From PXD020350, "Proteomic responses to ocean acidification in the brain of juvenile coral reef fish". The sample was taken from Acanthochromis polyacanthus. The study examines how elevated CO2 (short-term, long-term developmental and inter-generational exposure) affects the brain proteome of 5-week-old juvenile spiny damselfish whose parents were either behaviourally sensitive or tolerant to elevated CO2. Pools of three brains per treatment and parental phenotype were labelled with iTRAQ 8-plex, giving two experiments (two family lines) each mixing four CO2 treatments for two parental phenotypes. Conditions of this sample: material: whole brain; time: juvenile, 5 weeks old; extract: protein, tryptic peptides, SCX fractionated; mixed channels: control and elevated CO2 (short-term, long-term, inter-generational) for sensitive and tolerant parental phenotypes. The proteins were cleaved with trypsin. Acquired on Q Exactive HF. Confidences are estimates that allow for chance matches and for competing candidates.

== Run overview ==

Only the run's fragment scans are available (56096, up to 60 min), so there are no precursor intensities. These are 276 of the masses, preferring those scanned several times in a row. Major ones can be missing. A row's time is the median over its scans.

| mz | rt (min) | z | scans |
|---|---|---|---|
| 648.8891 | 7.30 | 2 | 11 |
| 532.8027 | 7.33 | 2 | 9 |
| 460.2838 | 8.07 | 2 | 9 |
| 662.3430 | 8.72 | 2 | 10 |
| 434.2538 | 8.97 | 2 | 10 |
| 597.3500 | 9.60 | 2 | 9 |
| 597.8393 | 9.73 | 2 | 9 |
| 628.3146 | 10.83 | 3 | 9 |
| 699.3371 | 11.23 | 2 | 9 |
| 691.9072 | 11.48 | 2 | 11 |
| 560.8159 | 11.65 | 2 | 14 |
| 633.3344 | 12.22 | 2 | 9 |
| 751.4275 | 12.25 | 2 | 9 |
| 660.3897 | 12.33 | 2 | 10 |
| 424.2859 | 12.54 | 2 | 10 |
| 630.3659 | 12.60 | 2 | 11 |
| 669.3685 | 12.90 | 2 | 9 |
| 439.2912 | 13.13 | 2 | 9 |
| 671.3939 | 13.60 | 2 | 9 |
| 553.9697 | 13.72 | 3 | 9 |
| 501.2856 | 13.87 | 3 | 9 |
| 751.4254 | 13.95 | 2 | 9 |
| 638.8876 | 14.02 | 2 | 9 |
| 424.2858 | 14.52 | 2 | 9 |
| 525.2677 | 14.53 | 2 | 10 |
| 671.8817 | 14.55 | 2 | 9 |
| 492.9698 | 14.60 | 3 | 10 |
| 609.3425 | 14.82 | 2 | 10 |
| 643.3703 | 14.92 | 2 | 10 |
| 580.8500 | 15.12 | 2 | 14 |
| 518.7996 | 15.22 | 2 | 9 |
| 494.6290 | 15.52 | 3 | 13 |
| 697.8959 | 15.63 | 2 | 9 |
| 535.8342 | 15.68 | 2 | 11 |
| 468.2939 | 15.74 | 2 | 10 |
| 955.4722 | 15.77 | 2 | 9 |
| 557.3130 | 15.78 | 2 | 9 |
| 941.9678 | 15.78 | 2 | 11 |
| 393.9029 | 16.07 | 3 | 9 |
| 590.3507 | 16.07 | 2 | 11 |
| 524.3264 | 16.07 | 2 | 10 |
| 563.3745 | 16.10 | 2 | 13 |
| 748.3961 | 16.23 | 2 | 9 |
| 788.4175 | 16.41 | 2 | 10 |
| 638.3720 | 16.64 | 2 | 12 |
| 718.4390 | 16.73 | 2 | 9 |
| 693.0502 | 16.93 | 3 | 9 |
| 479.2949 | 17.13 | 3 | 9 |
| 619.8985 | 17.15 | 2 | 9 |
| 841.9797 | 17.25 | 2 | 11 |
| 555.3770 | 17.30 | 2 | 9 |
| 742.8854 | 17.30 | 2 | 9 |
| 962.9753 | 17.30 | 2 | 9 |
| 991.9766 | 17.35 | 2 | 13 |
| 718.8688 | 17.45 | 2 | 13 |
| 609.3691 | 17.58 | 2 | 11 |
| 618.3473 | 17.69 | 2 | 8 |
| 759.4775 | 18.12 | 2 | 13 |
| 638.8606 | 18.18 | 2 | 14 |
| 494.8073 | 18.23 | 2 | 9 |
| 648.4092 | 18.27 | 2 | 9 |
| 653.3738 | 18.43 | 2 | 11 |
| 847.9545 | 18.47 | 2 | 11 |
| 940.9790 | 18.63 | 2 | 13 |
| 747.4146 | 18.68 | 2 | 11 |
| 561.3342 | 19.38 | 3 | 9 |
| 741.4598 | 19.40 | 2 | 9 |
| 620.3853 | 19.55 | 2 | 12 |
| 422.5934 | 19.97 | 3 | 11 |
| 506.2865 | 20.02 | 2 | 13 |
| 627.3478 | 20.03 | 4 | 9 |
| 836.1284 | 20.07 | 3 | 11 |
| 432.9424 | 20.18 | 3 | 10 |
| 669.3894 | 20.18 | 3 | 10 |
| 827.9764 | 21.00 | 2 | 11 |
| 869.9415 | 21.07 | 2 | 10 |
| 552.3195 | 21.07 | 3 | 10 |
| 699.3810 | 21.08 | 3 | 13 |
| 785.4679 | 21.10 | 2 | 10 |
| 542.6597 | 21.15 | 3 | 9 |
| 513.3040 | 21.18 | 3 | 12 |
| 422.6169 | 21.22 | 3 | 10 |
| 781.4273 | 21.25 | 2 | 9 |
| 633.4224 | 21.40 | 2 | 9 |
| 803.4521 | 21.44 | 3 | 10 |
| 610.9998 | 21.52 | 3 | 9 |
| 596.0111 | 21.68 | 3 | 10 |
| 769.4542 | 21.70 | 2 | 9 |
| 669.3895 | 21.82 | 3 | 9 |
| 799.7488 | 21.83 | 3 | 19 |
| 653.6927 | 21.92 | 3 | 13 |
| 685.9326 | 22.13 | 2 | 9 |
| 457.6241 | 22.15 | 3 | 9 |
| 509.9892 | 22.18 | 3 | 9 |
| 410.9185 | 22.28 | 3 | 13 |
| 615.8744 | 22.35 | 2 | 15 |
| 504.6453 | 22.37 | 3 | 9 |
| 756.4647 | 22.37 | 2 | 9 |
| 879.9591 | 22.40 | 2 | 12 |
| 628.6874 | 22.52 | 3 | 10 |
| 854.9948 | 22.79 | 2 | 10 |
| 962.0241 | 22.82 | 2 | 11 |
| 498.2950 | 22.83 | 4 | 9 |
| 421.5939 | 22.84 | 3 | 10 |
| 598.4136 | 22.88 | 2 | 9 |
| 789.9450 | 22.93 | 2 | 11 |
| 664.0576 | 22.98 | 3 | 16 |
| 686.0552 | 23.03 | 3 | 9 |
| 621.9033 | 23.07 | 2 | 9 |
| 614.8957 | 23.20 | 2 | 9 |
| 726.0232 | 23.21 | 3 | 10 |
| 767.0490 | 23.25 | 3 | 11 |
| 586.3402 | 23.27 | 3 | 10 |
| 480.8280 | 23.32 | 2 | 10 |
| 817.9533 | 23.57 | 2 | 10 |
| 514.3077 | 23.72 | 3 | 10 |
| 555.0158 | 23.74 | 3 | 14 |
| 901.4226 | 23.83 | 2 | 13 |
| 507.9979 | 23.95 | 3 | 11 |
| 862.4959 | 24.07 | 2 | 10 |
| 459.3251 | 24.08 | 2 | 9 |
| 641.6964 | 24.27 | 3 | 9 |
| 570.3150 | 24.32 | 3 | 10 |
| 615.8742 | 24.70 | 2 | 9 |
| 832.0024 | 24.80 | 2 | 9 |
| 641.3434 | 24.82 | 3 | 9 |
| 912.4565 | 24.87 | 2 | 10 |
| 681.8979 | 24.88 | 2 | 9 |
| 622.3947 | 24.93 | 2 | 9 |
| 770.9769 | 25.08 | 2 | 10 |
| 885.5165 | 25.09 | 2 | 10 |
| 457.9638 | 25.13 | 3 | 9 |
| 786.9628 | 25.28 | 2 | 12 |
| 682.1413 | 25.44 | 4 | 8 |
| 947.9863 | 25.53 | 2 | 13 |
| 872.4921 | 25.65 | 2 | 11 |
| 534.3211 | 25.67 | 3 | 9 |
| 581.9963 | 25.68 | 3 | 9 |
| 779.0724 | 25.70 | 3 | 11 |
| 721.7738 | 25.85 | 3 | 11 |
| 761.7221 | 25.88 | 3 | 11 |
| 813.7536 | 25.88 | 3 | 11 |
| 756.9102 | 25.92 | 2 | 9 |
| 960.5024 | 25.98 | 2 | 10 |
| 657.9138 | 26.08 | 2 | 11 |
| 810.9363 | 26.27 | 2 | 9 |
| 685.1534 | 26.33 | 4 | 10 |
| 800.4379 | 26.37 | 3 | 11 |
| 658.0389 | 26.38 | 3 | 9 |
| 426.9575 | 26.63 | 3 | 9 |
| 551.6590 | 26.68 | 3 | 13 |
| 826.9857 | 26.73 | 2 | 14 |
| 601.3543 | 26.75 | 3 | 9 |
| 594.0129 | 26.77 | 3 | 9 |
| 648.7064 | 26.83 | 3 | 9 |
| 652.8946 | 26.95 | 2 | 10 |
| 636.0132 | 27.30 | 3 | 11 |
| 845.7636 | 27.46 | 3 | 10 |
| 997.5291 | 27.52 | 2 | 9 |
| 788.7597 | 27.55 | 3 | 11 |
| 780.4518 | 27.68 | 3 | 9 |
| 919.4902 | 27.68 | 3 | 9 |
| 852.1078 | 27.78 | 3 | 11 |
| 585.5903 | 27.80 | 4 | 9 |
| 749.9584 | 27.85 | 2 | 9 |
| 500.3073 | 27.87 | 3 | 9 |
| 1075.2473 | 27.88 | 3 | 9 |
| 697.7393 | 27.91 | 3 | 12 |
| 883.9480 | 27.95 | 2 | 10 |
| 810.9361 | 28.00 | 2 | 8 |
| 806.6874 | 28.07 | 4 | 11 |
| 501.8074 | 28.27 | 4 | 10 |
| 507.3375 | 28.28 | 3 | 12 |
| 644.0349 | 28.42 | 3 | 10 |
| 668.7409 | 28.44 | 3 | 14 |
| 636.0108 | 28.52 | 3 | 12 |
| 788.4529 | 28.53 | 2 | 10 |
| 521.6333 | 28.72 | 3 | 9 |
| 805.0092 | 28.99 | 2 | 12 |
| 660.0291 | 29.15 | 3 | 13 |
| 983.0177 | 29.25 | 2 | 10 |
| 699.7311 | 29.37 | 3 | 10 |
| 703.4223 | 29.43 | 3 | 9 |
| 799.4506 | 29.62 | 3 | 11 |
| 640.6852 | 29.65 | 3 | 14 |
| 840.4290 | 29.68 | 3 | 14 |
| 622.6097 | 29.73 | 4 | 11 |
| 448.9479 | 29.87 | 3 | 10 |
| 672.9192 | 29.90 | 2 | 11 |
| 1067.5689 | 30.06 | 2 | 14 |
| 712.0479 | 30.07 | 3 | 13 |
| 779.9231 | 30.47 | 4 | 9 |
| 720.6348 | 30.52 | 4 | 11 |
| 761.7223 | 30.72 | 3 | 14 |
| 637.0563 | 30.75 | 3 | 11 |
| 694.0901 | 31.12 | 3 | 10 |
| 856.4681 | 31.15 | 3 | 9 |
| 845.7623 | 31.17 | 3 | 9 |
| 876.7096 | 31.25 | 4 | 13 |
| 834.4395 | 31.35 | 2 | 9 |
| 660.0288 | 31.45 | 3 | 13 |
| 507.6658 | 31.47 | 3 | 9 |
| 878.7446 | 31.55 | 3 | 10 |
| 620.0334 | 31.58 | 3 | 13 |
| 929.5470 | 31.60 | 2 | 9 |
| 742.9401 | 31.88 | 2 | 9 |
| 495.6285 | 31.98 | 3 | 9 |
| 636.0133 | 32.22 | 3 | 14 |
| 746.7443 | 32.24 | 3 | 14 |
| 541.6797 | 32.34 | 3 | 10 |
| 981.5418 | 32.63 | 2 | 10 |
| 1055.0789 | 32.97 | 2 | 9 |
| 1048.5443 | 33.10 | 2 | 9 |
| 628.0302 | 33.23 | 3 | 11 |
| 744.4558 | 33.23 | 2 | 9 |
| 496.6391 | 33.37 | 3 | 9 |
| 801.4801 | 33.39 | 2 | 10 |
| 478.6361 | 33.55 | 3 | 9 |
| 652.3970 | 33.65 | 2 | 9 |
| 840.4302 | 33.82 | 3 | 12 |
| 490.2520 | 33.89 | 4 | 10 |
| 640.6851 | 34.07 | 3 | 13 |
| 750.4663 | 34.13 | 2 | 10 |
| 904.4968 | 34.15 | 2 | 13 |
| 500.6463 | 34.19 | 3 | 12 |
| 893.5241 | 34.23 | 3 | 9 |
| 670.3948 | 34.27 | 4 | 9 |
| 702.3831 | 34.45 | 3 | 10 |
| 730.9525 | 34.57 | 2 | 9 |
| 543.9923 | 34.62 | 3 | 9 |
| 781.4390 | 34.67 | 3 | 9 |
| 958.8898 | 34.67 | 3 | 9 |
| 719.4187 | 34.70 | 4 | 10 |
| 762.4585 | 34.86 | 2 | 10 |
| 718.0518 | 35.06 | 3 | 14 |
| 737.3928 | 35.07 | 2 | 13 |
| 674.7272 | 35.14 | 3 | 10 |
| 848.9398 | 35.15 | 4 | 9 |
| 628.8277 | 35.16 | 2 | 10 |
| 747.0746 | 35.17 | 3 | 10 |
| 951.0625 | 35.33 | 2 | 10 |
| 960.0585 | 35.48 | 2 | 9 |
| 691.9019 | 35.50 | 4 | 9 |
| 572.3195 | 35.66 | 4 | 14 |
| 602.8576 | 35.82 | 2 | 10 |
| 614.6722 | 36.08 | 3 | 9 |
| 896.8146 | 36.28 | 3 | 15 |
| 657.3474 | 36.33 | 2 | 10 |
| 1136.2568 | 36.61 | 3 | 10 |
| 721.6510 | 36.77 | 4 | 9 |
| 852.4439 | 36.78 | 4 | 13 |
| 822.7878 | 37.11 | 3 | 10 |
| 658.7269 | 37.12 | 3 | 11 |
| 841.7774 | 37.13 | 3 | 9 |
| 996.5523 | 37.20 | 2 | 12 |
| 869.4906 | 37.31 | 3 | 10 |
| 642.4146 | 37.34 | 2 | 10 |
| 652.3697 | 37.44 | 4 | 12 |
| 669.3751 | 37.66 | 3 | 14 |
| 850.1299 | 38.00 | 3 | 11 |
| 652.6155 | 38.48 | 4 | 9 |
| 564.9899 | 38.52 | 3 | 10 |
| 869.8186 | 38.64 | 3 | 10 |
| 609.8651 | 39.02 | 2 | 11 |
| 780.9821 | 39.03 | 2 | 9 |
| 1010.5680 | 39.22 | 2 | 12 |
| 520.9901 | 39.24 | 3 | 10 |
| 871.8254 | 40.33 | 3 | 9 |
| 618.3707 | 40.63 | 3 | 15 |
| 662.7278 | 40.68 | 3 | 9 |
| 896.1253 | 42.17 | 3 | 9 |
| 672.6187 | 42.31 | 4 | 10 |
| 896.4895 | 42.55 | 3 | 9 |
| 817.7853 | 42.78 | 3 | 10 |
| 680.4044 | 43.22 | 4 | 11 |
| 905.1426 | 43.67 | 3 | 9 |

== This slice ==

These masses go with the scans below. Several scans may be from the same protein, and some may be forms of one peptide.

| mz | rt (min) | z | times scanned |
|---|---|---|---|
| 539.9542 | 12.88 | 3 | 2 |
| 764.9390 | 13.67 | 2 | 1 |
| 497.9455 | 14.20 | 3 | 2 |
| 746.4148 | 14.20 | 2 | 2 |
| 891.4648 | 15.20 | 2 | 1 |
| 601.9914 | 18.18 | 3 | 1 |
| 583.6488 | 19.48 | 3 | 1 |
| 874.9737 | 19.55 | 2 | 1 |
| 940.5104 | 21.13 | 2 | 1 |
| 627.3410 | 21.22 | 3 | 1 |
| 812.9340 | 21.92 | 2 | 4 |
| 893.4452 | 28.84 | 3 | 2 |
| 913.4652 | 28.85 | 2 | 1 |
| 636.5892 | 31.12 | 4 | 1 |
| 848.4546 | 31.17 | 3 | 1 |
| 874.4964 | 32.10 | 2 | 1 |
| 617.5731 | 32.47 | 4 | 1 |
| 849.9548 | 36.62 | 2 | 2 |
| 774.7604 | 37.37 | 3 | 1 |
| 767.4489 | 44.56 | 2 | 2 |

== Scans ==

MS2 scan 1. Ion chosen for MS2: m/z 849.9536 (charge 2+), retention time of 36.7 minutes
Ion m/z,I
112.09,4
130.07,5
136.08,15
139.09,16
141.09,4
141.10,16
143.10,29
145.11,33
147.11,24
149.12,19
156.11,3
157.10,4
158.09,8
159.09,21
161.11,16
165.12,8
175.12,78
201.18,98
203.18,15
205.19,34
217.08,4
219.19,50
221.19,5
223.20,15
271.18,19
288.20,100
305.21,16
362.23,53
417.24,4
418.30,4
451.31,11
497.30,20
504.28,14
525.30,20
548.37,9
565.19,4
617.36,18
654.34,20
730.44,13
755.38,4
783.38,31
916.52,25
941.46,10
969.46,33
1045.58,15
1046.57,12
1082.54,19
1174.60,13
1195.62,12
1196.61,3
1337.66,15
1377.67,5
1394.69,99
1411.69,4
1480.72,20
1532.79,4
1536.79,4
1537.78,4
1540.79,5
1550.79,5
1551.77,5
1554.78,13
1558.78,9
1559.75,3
Best hit: [iTRAQ8plex]-GYEEWILSEIR
Certainty: 99%
Peak labels: 175.12 (y1) | 288.20 (y2) | 417.24 (y3) | 504.28 (y4) | 617.36 (y5) | 730.44 (y6) | 916.52 (y7) | 1045.58 (y8) | 1174.60 (y9) | 1337.66 (y10) | 362.23 (b1) | 525.30 (b2) | 654.34 (b3) | 783.38 (b4) | 969.46 (b5) | 1082.54 (b6) | 1195.62 (b7) | 1411.69 (b9) | 158.09 (y1-NH3) | 271.18 (y2-NH3) | 497.30 (a2) | 755.38 (a4) | 941.46 (a5) | 217.08 (internal SE) | 112.09 (imm R-NH3) | 136.08 (imm Y) | 159.09 (imm W) | 305.21 (cleaved tag)

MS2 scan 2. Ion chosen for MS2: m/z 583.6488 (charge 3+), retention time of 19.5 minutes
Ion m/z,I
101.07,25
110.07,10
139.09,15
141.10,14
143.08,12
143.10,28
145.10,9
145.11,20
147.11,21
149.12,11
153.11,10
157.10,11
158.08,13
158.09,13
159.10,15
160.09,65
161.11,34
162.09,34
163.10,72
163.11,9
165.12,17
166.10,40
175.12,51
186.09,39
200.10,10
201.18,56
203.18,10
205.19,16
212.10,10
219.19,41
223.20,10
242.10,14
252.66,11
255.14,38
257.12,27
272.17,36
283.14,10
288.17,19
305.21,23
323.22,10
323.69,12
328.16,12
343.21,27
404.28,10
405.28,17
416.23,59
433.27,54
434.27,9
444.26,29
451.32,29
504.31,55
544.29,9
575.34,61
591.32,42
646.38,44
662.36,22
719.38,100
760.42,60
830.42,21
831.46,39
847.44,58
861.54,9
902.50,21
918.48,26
Best hit: [iTRAQ8plex]-QAAANAAQGAFTAPR
Certainty: 99%
Peak labels: 175.12 (y1) | 272.17 (y2) | 343.21 (y3) | 444.26 (y4) | 591.32 (y5) | 662.36 (y6) | 719.38 (y7) | 847.44 (y8) | 918.48 (y9) | 433.27 (b1) | 504.31 (b2) | 575.34 (b3) | 646.38 (b4) | 760.42 (b5) | 831.46 (b6) | 902.50 (b7) | 158.09 (y1-NH3) | 255.14 (y2-NH3) | 830.42 (y8-NH3) | 405.28 (a1) | 143.08 (internal AA) | 186.09 (internal AN) | 200.10 (internal AQ) | 257.12 (internal AAN) | 328.16 (internal AAAN) | 101.07 (imm Q)

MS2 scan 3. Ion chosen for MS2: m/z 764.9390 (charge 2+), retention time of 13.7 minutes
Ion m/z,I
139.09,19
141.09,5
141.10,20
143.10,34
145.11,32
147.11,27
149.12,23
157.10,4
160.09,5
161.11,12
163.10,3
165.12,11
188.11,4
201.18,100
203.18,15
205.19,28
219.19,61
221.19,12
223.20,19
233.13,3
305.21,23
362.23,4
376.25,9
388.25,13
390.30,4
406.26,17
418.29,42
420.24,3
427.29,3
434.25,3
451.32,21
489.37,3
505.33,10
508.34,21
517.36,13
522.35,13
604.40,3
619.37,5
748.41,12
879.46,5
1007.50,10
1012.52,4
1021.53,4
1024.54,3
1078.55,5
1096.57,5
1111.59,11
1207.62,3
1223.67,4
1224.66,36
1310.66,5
Best hit: [iTRAQ8plex]-TVNEMQAK[iTRAQ8plex]
Certainty: 90%
Peak labels: 451.32 (y1) | 522.35 (y2) | 1024.54 (y6) | 406.26 (b1) | 505.33 (b2) | 619.37 (b3) | 748.41 (b4) | 879.46 (b5) | 1007.50 (b6) | 1078.55 (b7) | 305.21 (cleaved tag)

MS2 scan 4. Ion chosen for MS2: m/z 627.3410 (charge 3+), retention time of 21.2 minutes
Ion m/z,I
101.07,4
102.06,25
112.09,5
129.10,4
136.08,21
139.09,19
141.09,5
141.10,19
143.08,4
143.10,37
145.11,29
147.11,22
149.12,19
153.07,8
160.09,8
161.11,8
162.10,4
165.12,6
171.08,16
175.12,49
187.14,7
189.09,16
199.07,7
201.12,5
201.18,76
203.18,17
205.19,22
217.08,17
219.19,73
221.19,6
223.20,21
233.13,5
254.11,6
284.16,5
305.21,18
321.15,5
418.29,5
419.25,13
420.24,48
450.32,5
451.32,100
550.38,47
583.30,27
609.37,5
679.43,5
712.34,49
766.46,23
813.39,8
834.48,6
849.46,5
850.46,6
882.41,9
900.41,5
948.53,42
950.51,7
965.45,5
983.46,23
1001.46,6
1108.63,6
Best hit: [iTRAQ8plex]-DYETSTLSEVK[iTRAQ8plex]
Certainty: 99%
Peak labels: 451.32 (y1) | 550.38 (y2) | 679.43 (y3) | 766.46 (y4) | 420.24 (b1) | 583.30 (b2) | 712.34 (b3) | 813.39 (b4) | 900.41 (b5) | 1001.46 (b6) | 882.41 (b5-H2O) | 983.46 (b6-H2O) | 102.06 (imm E) | 136.08 (imm Y) | 305.21 (cleaved tag)

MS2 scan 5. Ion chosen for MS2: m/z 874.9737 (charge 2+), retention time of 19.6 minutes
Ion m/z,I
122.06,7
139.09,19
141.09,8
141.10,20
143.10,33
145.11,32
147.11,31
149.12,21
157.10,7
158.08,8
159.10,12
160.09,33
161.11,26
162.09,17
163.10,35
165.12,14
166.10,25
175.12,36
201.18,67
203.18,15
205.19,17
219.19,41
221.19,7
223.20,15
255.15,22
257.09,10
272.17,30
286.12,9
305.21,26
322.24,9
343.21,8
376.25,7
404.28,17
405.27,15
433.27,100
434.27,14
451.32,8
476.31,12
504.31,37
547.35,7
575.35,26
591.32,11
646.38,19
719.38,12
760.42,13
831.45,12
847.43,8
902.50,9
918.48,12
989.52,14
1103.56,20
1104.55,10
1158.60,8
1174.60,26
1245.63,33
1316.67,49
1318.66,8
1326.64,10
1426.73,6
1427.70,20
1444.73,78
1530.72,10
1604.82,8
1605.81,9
Same neutral mass as scan 2, at another charge and at about the same time. Shared peaks include that scan's b7, y1, y2, y3, y5, y7, y8 and y9.
Best hit: [iTRAQ8plex]-QAAANAAQGAFTAPR
Certainty: 99%
Peak labels: 175.12 (y1) | 272.17 (y2) | 343.21 (y3) | 591.32 (y5) | 719.38 (y7) | 847.43 (y8) | 918.48 (y9) | 989.52 (y10) | 1103.56 (y11) | 1174.60 (y12) | 1245.63 (y13) | 1316.67 (y14) | 433.27 (b1) | 504.31 (b2) | 575.35 (b3) | 646.38 (b4) | 760.42 (b5) | 831.45 (b6) | 902.50 (b7) | 1158.60 (b10) | 255.15 (y2-NH3) | 405.27 (a1) | 476.31 (a2) | 547.35 (a3) | 305.21 (cleaved tag)

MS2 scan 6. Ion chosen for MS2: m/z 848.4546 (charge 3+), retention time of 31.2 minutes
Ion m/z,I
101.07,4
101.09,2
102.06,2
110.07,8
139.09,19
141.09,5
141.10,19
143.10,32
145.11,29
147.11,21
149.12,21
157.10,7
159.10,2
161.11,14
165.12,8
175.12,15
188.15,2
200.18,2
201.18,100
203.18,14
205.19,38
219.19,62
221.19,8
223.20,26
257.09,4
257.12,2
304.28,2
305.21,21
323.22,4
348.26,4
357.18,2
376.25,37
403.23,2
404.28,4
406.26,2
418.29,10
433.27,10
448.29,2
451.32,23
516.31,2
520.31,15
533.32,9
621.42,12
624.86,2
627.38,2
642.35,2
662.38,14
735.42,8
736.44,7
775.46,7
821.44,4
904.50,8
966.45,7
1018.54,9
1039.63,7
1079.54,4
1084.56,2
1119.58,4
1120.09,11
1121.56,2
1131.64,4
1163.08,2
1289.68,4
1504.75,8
Best hit: [iTRAQ8plex]-AGTQIENIEEDFRDGLK[iTRAQ8plex]
Certainty: 99%
Peak labels: 451.32 (y1) | 621.42 (y3) | 1039.63 (y6) | 520.31 (y6^2) | 642.35 (y8^2) | 1084.56 (y16^2) | 376.25 (b1) | 433.27 (b2) | 662.38 (b4) | 775.46 (b5) | 904.50 (b6) | 1018.54 (b7) | 1131.64 (b8) | 1504.75 (b11) | 516.31 (b3-H2O) | 348.26 (a1) | 357.18 (internal IEN) | 101.07 (imm Q) | 102.06 (imm E) | 305.21 (cleaved tag)

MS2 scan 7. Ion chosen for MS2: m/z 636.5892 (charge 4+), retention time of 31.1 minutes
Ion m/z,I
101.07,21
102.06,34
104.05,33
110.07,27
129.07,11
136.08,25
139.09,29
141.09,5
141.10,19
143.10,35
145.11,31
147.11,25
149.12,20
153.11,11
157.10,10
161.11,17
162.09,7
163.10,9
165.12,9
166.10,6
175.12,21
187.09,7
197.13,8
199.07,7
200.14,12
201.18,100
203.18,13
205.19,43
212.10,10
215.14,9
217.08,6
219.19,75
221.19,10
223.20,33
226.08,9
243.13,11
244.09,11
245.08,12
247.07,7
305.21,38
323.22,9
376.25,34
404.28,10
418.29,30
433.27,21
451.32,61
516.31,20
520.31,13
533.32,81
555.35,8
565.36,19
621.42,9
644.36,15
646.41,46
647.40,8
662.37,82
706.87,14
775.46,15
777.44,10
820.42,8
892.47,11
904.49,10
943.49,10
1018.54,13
Same neutral mass as scan 6, in a different charge state and at about the same time. Shared peaks include scan 6's b2, b4, b5, b6, b7, y1, y3 and y6^2.
Best hit: [iTRAQ8plex]-AGTQIENIEEDFRDGLK[iTRAQ8plex]
Certainty: 90%
Peak labels: 451.32 (y1) | 621.42 (y3) | 520.31 (y6^2) | 706.87 (y9^2) | 820.42 (y11^2) | 376.25 (b1) | 433.27 (b2) | 662.37 (b4) | 775.46 (b5) | 904.49 (b6) | 1018.54 (b7) | 516.31 (b3-H2O) | 644.36 (b4-H2O) | 101.07 (imm Q) | 102.06 (imm E) | 305.21 (cleaved tag)

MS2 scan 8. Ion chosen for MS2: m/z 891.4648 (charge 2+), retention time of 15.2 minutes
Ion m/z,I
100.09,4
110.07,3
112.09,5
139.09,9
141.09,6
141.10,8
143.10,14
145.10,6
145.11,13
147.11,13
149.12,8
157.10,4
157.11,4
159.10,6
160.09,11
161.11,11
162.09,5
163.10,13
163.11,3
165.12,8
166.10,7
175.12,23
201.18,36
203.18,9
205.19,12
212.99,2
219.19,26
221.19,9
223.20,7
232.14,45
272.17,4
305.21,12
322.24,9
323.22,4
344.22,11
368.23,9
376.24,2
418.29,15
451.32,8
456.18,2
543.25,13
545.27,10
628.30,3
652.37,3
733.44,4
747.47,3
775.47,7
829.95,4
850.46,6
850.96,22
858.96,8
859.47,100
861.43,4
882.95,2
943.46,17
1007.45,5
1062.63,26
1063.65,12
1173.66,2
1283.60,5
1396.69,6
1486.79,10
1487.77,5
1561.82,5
Best hit: [iTRAQ8plex]-LSNRPAFM[Oxidation]PSEGR
Certainty: 90%
Peak labels: 175.12 (y1) | 232.14 (y2) | 545.27 (y5) | 1007.45 (y9) | 418.29 (b1) | 775.47 (b4) | 157.11 (y1-H2O) | 628.30 (y6-CH4SO) | 943.46 (y9-CH4SO) | 1173.66 (b8-CH4SO) | 1486.79 (b11-CH4SO) | 747.47 (a4) | 859.47 (precursor-CH4SO^2) | 882.95 (precursor-NH3^2) | 112.09 (imm R-NH3) | 305.21 (cleaved tag)

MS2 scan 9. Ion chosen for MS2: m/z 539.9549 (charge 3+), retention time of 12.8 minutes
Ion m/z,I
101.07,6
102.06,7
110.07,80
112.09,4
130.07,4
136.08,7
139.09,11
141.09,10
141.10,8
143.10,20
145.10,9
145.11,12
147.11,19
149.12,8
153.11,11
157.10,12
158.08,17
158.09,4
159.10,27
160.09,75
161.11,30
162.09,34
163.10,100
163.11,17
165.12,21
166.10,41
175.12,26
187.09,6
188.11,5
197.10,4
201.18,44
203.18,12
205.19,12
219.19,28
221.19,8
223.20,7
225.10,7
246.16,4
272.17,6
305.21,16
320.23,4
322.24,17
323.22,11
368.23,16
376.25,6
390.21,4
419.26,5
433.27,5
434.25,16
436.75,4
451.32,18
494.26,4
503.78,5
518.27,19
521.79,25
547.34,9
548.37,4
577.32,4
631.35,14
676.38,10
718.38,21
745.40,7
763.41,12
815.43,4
Best hit: [iTRAQ8plex]-ELESHSLGAGASR
Certainty: 99%
Peak labels: 175.12 (y1) | 390.21 (y4) | 518.27 (y6) | 631.35 (y7) | 718.38 (y8) | 434.25 (b1) | 547.34 (b2) | 676.38 (b3) | 763.41 (b4) | 494.26 (b6^2) | 158.09 (y1-NH3) | 745.40 (b4-H2O) | 102.06 (imm E) | 110.07 (imm H) | 112.09 (imm R-NH3) | 305.21 (cleaved tag)

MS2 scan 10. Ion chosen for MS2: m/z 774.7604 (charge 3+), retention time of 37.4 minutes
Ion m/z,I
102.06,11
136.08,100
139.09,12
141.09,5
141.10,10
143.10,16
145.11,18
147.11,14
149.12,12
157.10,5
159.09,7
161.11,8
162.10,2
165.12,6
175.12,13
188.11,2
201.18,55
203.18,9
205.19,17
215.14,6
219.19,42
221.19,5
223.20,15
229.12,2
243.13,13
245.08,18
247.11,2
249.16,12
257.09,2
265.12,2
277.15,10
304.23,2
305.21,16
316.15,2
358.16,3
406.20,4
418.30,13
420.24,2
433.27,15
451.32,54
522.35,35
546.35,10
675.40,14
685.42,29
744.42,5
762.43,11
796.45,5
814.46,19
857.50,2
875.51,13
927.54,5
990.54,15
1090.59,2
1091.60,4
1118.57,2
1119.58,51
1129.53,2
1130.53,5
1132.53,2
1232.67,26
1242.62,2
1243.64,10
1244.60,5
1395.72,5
Best hit: [iTRAQ8plex]-QLESIDELYLEYAK[iTRAQ8plex]
Certainty: 99%
Peak labels: 451.32 (y1) | 522.35 (y2) | 685.42 (y3) | 814.46 (y4) | 927.54 (y5) | 433.27 (b1) | 546.35 (b2) | 675.40 (b3) | 762.43 (b4) | 875.51 (b5) | 990.54 (b6) | 1119.58 (b7) | 1232.67 (b8) | 1395.72 (b9) | 796.45 (y4-H2O) | 744.42 (b4-H2O) | 857.50 (b5-H2O) | 215.14 (internal LE-CO) | 229.12 (internal ID) | 243.13 (internal LE) | 245.08 (internal DE) | 249.16 (internal LY-CO) | 277.15 (internal LY) | 316.15 (internal SID) | 358.16 (internal IDE) | 406.20 (internal ELY) | 102.06 (imm E) | 136.08 (imm Y) | 305.21 (cleaved tag)

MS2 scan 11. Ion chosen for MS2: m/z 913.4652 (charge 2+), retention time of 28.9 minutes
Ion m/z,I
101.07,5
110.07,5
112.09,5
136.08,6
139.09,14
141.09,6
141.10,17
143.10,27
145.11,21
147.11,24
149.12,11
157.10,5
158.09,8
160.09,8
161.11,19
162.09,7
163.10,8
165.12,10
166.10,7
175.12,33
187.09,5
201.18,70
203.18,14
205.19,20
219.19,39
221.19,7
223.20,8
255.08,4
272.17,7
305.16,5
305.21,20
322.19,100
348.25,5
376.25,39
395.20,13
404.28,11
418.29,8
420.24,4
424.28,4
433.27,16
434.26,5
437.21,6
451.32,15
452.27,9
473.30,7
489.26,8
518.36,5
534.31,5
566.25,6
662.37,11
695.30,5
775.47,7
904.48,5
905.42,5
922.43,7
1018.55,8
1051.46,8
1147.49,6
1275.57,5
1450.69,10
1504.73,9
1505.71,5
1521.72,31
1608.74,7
Relative to scan 7, the neutral mass is about 717.41 Da lighter. The peaks in common include scan 7's b1, b2, b4, b5 and b7.
Best hit: [iTRAQ8plex]-AGTQIENIEEDFR
Certainty: 99%
Peak labels: 175.12 (y1) | 322.19 (y2) | 437.21 (y3) | 566.25 (y4) | 695.30 (y5) | 922.43 (y7) | 1051.46 (y8) | 1450.69 (y12) | 376.25 (b1) | 433.27 (b2) | 534.31 (b3) | 662.37 (b4) | 775.47 (b5) | 1018.55 (b7) | 1504.73 (b11) | 158.09 (y1-NH3) | 305.16 (y2-NH3) | 1275.57 (y10-NH3) | 348.25 (a1) | 904.48 (precursor-H2O^2) | 101.07 (imm Q) | 112.09 (imm R-NH3) | 305.21 (cleaved tag)

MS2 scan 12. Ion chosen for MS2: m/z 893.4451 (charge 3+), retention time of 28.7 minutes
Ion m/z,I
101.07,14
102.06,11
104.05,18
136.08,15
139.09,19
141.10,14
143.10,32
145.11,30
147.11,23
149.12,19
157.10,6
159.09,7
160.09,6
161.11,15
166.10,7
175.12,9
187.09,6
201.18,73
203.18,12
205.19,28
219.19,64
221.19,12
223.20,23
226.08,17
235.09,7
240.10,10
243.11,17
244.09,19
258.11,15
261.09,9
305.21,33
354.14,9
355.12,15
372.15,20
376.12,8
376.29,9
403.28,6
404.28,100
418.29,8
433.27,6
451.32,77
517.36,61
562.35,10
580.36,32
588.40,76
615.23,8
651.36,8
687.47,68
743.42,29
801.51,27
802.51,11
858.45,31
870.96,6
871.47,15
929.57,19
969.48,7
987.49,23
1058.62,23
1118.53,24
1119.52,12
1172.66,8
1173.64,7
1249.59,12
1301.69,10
Best hit: [iTRAQ8plex]-VLAVNQENEQMMEDYEK[iTRAQ8plex]
Certainty: 99%
Peak labels: 451.32 (y1) | 580.36 (y2) | 743.42 (y3) | 858.45 (y4) | 987.49 (y5) | 1118.53 (y6) | 404.28 (b1) | 517.36 (b2) | 588.40 (b3) | 687.47 (b4) | 801.51 (b5) | 929.57 (b6) | 1058.62 (b7) | 1172.66 (b8) | 1301.69 (b9) | 562.35 (y2-H2O) | 969.48 (y5-H2O) | 376.29 (a1) | 226.08 (internal EN-H2O) | 240.10 (internal QE-H2O) | 243.11 (internal NQ) | 244.09 (internal EN) | 258.11 (internal QE) | 261.09 (internal ME) | 354.14 (internal NQE-H2O) | 372.15 (internal NQE) | 376.12 (internal MED) | 101.07 (imm Q) | 102.06 (imm E) | 104.05 (imm M) | 136.08 (imm Y) | 305.21 (cleaved tag)

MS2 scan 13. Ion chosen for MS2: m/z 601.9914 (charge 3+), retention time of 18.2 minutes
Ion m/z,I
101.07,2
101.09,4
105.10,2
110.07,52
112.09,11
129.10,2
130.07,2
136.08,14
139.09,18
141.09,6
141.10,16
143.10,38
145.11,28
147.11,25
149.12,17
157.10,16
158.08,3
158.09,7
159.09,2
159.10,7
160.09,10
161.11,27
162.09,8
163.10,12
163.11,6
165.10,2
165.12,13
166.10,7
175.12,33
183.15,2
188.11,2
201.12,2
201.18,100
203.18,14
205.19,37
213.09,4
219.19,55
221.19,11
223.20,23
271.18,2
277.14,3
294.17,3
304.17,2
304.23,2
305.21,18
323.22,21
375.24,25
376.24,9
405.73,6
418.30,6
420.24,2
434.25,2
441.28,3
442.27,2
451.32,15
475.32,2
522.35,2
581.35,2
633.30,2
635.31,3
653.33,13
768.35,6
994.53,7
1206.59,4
Best hit: [iTRAQ8plex]-HRPDLIDYDSLR
Certainty: 99%
Peak labels: 175.12 (y1) | 375.24 (y3) | 653.33 (y5) | 768.35 (y6) | 994.53 (y8) | 1206.59 (y10) | 442.27 (b1) | 405.73 (b4^2) | 158.09 (y1-NH3) | 271.18 (y2-NH3) | 635.31 (y5-H2O) | 581.35 (b2-NH3) | 110.07 (imm H) | 112.09 (imm R-NH3) | 136.08 (imm Y) | 305.21 (cleaved tag)

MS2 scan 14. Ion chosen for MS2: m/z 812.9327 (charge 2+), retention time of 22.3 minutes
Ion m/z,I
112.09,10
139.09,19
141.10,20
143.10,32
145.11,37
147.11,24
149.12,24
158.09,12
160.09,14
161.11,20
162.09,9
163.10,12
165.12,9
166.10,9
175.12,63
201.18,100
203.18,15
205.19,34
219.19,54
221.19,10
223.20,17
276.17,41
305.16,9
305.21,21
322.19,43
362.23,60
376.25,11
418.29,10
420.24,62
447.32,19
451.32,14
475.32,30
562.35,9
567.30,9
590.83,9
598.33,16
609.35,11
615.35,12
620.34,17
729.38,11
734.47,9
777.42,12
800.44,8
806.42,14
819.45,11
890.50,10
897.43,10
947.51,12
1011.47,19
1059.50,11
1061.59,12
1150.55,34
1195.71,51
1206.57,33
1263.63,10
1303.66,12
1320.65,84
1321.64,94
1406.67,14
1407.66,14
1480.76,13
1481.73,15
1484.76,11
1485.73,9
Best hit: [iTRAQ8plex]-GISQEQLNEFR
Certainty: 99%
Peak labels: 175.12 (y1) | 322.19 (y2) | 806.42 (y6) | 1150.55 (y9) | 1263.63 (y10) | 362.23 (b1) | 475.32 (b2) | 562.35 (b3) | 819.45 (b5) | 947.51 (b6) | 1303.66 (b9) | 158.09 (y1-NH3) | 305.16 (y2-NH3) | 447.32 (a2) | 112.09 (imm R-NH3) | 305.21 (cleaved tag)

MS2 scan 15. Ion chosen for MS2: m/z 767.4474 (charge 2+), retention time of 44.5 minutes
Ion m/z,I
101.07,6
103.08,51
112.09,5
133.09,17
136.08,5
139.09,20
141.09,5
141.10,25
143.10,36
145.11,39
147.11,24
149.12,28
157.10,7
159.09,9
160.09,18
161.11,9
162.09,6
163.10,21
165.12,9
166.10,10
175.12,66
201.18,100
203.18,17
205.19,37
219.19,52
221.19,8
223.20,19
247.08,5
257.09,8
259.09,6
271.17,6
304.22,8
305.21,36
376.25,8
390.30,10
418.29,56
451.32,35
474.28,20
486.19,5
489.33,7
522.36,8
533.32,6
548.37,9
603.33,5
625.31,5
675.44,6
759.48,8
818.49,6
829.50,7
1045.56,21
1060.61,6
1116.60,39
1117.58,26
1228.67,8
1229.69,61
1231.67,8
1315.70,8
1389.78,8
Best hit: [iTRAQ8plex]-LASELLEWIR
Certainty: 99%
Peak labels: 175.12 (y1) | 474.28 (y3) | 603.33 (y4) | 829.50 (y6) | 1045.56 (y8) | 1116.60 (y9) | 418.29 (b1) | 489.33 (b2) | 818.49 (b5) | 1060.61 (b7) | 271.17 (y2-NH3) | 1228.67 (b8-H2O) | 390.30 (a1) | 548.37 (a3) | 112.09 (imm R-NH3) | 159.09 (imm W) | 305.21 (cleaved tag)

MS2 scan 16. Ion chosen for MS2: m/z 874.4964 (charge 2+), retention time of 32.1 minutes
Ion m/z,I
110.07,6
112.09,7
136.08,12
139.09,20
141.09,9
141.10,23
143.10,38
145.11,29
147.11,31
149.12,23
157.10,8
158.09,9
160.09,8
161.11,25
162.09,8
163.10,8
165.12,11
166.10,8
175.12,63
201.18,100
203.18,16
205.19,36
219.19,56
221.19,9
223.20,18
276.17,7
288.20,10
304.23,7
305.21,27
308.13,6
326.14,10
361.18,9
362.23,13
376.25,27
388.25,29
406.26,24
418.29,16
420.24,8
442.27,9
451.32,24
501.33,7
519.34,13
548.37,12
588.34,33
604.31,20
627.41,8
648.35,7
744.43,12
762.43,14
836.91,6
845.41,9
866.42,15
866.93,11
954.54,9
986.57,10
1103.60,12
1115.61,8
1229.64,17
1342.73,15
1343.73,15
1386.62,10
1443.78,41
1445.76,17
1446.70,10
Best hit: [iTRAQ8plex]-TINEIENQILTR
Certainty: 99%
Peak labels: 175.12 (y1) | 276.17 (y2) | 744.43 (y6) | 986.57 (y8) | 1115.61 (y9) | 1229.64 (y10) | 1342.73 (y11) | 406.26 (b1) | 519.34 (b2) | 762.43 (b4) | 158.09 (y1-NH3) | 501.33 (b2-H2O) | 112.09 (imm R-NH3) | 305.21 (cleaved tag) | 1343.73 (y11+i)

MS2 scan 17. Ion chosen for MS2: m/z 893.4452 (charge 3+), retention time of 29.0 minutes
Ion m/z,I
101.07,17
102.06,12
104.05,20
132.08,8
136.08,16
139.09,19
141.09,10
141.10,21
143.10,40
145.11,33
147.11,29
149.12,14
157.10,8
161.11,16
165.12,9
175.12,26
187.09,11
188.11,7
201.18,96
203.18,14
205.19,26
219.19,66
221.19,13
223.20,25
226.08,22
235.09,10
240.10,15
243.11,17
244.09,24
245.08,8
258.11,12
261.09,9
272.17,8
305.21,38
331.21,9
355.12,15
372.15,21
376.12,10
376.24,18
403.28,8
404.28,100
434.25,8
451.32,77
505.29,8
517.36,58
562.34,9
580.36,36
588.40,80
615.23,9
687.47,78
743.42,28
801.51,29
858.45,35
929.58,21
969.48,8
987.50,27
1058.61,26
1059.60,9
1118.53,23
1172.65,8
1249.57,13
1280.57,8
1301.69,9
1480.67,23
Same precursor as scan 12 and at about the same time. Recurring here: that scan's b8, b9, y1, y2, y3, y4, y5 and y6.
Best hit: [iTRAQ8plex]-VLAVNQENEQMMEDYEK[iTRAQ8plex]
Certainty: 99%
Peak labels: 451.32 (y1) | 580.36 (y2) | 743.42 (y3) | 858.45 (y4) | 987.50 (y5) | 1118.53 (y6) | 1249.57 (y7) | 404.28 (b1) | 517.36 (b2) | 588.40 (b3) | 687.47 (b4) | 801.51 (b5) | 929.58 (b6) | 1058.61 (b7) | 1172.65 (b8) | 1301.69 (b9) | 562.34 (y2-H2O) | 969.48 (y5-H2O) | 226.08 (internal EN-H2O) | 240.10 (internal QE-H2O) | 243.11 (internal NQ) | 244.09 (internal EN) | 245.08 (internal ED) | 258.11 (internal QE) | 261.09 (internal ME) | 372.15 (internal NQE) | 376.12 (internal MED) | 101.07 (imm Q) | 102.06 (imm E) | 104.05 (imm M) | 136.08 (imm Y) | 305.21 (cleaved tag)

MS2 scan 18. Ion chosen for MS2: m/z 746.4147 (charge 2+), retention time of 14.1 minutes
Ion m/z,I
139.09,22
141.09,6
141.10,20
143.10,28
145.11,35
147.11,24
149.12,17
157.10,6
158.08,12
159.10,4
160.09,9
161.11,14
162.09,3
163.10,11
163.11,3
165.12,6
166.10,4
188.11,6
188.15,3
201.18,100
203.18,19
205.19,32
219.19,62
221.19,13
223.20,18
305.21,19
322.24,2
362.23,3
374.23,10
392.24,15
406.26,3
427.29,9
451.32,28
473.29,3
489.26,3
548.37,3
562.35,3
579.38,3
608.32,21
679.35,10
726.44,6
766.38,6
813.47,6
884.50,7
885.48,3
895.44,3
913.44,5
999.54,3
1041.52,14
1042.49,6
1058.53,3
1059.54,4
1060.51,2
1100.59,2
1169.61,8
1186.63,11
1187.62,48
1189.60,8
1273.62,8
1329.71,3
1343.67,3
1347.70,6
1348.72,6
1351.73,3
Best hit: [iTRAQ8plex]-STDASFQK[iTRAQ8plex]
Certainty: 99%
Peak labels: 451.32 (y1) | 579.38 (y2) | 726.44 (y3) | 813.47 (y4) | 884.50 (y5) | 999.54 (y6) | 1100.59 (y7) | 392.24 (b1) | 608.32 (b3) | 679.35 (b4) | 766.38 (b5) | 913.44 (b6) | 1041.52 (b7) | 562.35 (y2-NH3) | 895.44 (b6-H2O) | 305.21 (cleaved tag)

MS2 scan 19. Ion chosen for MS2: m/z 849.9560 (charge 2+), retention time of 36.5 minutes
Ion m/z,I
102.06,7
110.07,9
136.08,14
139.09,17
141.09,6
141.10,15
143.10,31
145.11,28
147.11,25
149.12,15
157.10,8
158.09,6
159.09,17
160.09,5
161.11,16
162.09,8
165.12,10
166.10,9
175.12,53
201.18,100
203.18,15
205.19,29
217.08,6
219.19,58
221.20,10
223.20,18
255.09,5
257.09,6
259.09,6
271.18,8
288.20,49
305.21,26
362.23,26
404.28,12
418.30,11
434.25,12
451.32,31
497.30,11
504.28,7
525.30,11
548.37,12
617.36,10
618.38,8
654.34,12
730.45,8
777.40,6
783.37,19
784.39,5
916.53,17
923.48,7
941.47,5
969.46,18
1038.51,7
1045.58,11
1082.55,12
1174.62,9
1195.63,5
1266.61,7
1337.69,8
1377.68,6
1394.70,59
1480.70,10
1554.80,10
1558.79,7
Same precursor as scan 1 and at about the same time. The peaks in common include that scan's y2, y4, y5, y6, y7, y8, y9 and y10.
Best hit: [iTRAQ8plex]-GYEEWILSEIR
Certainty: 99%
Peak labels: 175.12 (y1) | 288.20 (y2) | 504.28 (y4) | 617.36 (y5) | 730.45 (y6) | 916.53 (y7) | 1045.58 (y8) | 1174.62 (y9) | 1337.69 (y10) | 362.23 (b1) | 525.30 (b2) | 654.34 (b3) | 783.37 (b4) | 969.46 (b5) | 1082.55 (b6) | 1195.63 (b7) | 158.09 (y1-NH3) | 271.18 (y2-NH3) | 497.30 (a2) | 941.47 (a5) | 102.06 (imm E) | 136.08 (imm Y) | 159.09 (imm W)
Probably co-isolated: [iTRAQ8plex]-ELDDFQSWLSR [z=2] - 777.40 (b4) | 923.48 (y7) | 1038.51 (y8) | 1266.61 (y10)

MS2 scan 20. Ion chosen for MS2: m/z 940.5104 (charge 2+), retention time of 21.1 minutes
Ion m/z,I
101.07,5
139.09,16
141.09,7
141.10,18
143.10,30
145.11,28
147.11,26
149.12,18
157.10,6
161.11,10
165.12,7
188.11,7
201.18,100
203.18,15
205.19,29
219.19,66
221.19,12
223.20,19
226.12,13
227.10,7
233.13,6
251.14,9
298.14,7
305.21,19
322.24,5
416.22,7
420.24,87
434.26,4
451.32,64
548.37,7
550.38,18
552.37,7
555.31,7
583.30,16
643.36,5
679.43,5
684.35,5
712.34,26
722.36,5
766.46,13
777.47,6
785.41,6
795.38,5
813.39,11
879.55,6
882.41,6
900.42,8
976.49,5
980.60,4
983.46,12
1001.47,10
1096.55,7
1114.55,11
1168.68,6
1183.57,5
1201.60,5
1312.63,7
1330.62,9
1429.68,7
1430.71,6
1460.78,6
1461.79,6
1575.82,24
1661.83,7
Same neutral mass as scan 4, in a different charge state and at about the same time. Shared peaks include scan 4's b3, b4, b5, b6, y1, y2, y3 and y4.
Best hit: [iTRAQ8plex]-DYETSTLSEVK[iTRAQ8plex]
Certainty: 99%
Peak labels: 451.32 (y1) | 550.38 (y2) | 679.43 (y3) | 766.46 (y4) | 879.55 (y5) | 980.60 (y6) | 1168.68 (y8) | 1460.78 (y10) | 420.24 (b1) | 583.30 (b2) | 712.34 (b3) | 813.39 (b4) | 900.42 (b5) | 1001.47 (b6) | 1114.55 (b7) | 1201.60 (b8) | 1330.62 (b9) | 1429.68 (b10) | 795.38 (b4-H2O) | 882.41 (b5-H2O) | 983.46 (b6-H2O) | 1096.55 (b7-H2O) | 1183.57 (b8-H2O) | 1312.63 (b9-H2O) | 555.31 (a2) | 684.35 (a3) | 305.21 (cleaved tag) | 1461.79 (y10+i)

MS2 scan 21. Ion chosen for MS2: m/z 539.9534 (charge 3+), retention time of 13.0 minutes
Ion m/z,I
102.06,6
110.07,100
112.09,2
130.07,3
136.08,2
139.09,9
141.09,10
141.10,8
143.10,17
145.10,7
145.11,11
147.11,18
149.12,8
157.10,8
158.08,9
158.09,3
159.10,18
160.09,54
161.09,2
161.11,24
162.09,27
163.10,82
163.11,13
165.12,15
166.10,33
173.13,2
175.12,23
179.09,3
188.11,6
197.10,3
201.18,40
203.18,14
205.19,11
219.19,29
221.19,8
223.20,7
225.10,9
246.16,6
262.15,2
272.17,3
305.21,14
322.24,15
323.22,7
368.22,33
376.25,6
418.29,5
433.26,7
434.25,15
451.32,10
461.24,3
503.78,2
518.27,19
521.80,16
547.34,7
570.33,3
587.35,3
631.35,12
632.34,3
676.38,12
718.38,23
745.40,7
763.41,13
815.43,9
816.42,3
Same precursor as scan 9 and at about the same time. Shared peaks include scan 9's b1, b2, b3, b4, y1, y6, y7 and y8.
Best hit: [iTRAQ8plex]-ELESHSLGAGASR
Certainty: 99%
Peak labels: 175.12 (y1) | 262.15 (y2) | 461.24 (y5) | 518.27 (y6) | 631.35 (y7) | 718.38 (y8) | 434.25 (b1) | 547.34 (b2) | 676.38 (b3) | 763.41 (b4) | 158.09 (y1-NH3) | 745.40 (b4-H2O) | 102.06 (imm E) | 110.07 (imm H) | 112.09 (imm R-NH3) | 305.21 (cleaved tag)

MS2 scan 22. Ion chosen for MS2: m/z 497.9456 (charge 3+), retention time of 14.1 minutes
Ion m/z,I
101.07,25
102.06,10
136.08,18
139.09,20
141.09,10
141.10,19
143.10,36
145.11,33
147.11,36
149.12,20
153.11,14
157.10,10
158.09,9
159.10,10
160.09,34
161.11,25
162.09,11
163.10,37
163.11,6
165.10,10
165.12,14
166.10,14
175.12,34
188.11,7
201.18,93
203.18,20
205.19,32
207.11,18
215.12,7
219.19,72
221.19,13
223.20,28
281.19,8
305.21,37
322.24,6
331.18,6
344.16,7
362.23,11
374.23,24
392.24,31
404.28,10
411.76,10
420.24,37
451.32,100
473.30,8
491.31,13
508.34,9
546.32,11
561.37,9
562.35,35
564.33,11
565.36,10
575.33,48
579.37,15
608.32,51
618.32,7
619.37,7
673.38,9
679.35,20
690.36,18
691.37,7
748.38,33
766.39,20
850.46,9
The same neutral mass as scan 18, at another charge and at about the same time. The peaks in common include scan 18's b1, b3, b4, b5, y1 and y2.
Best hit: [iTRAQ8plex]-STDASFQK[iTRAQ8plex]
Certainty: 99%
Peak labels: 451.32 (y1) | 579.37 (y2) | 392.24 (b1) | 608.32 (b3) | 679.35 (b4) | 766.39 (b5) | 561.37 (y2-H2O) | 562.35 (y2-NH3) | 748.38 (b5-H2O) | 101.07 (imm Q) | 305.21 (cleaved tag)

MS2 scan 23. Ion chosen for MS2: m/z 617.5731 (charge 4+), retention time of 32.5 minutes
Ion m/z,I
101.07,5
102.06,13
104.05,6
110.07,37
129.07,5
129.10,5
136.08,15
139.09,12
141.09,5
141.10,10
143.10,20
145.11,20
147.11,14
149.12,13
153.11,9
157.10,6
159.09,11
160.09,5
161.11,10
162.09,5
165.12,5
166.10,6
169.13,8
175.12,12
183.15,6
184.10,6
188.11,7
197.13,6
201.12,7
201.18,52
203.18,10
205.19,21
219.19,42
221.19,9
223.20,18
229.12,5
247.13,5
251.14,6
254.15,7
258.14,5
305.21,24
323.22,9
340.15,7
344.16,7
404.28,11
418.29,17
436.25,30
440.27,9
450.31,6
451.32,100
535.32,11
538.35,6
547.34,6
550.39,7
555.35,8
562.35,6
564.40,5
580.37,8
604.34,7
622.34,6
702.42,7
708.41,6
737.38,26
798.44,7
Best hit: [iTRAQ8plex]-MVSDIN[Deamidated]GAWHTLEGAEK[iTRAQ8plex]
Certainty: 65%
Could also be: something else (35%)
Peak labels: 451.32 (y1) | 580.37 (y2) | 708.41 (y4) | 436.25 (b1) | 535.32 (b2) | 622.34 (b3) | 737.38 (b4) | 562.35 (y2-H2O) | 604.34 (b3-H2O) | 102.06 (imm E) | 104.05 (imm M) | 110.07 (imm H) | 159.09 (imm W) | 305.21 (cleaved tag)

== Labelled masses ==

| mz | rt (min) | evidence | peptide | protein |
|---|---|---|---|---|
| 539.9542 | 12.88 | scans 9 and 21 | [iTRAQ8plex]-ELESHSLGAGASR | Secretory carrier-associated membrane protein (A0A3Q1H4D8) |
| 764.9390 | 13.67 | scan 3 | [iTRAQ8plex]-TVNEMQAK[iTRAQ8plex] | Actinin alpha 4 (A0A3Q1HVA4) |
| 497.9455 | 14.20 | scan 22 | [iTRAQ8plex]-STDASFQK[iTRAQ8plex] | Secretory carrier-associated membrane protein (A0A3Q1H4D8) |
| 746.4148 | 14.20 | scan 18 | [iTRAQ8plex]-STDASFQK[iTRAQ8plex] | Secretory carrier-associated membrane protein (A0A3Q1H4D8) |
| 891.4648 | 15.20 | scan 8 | [iTRAQ8plex]-LSNRPAFM[Oxidation]PSEGR | Actinin alpha 4 (A0A3Q1HVA4) |
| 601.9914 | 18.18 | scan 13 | [iTRAQ8plex]-HRPDLIDYDSLR | Actinin alpha 4 (A0A3Q1HVA4) |
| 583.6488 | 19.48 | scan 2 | [iTRAQ8plex]-QAAANAAQGAFTAPR | Secretory carrier-associated membrane protein (A0A3Q1H4D8) |
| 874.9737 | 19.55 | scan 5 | [iTRAQ8plex]-QAAANAAQGAFTAPR | Secretory carrier-associated membrane protein (A0A3Q1H4D8) |
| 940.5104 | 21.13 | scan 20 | [iTRAQ8plex]-DYETSTLSEVK[iTRAQ8plex] | Actinin alpha 4 (A0A3Q1HVA4) |
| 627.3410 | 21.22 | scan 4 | [iTRAQ8plex]-DYETSTLSEVK[iTRAQ8plex] | Actinin alpha 4 (A0A3Q1HVA4) |
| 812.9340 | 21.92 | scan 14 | [iTRAQ8plex]-GISQEQLNEFR | a variant or close relative of Actinin alpha 4 (A0A3Q1HVA4) |
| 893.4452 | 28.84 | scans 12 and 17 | [iTRAQ8plex]-VLAVNQENEQMMEDYEK[iTRAQ8plex] | Actinin alpha 4 (A0A3Q1HVA4) |
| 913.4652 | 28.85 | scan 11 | [iTRAQ8plex]-AGTQIENIEEDFR | Actinin alpha 4 (A0A3Q1HVA4) |
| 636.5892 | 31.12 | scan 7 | [iTRAQ8plex]-AGTQIENIEEDFRDGLK[iTRAQ8plex] | Actinin alpha 4 (A0A3Q1HVA4) |
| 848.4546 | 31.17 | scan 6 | [iTRAQ8plex]-AGTQIENIEEDFRDGLK[iTRAQ8plex] | Actinin alpha 4 (A0A3Q1HVA4) |
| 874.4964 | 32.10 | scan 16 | [iTRAQ8plex]-TINEIENQILTR | a variant or close relative of Actinin alpha 4 (A0A3Q1HVA4) |
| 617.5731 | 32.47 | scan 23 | [iTRAQ8plex]-MVSDIN[Deamidated]GAWHTLEGAEK[iTRAQ8plex] (uncertain) | Actinin alpha 4 (A0A3Q1HVA4), if the peptide is right |
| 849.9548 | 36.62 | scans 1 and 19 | [iTRAQ8plex]-GYEEWILSEIR | Actinin alpha 4 (A0A3Q1HVA4) |
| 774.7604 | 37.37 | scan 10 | [iTRAQ8plex]-QLESIDELYLEYAK[iTRAQ8plex] | Actinin alpha 4 (A0A3Q1HVA4) |
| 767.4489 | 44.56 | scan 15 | [iTRAQ8plex]-LASELLEWIR | Actinin alpha 4 (A0A3Q1HVA4) |

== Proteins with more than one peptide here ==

- Scans 1, 3, 4, 6, 7, 8, 10, 11, 12, 13, 14, 15, 16, 17, 19 and 20: 12 peptides of Actinin alpha 4 (A0A3Q1HVA4) or of its close relatives. Scan 23 may belong here too.
- Scans 2, 5, 9, 18, 21 and 22: 3 peptides of Secretory carrier-associated membrane protein (A0A3Q1H4D8). These scans cover residues 113-125, 300-307 and 324-338 of its 338 residues.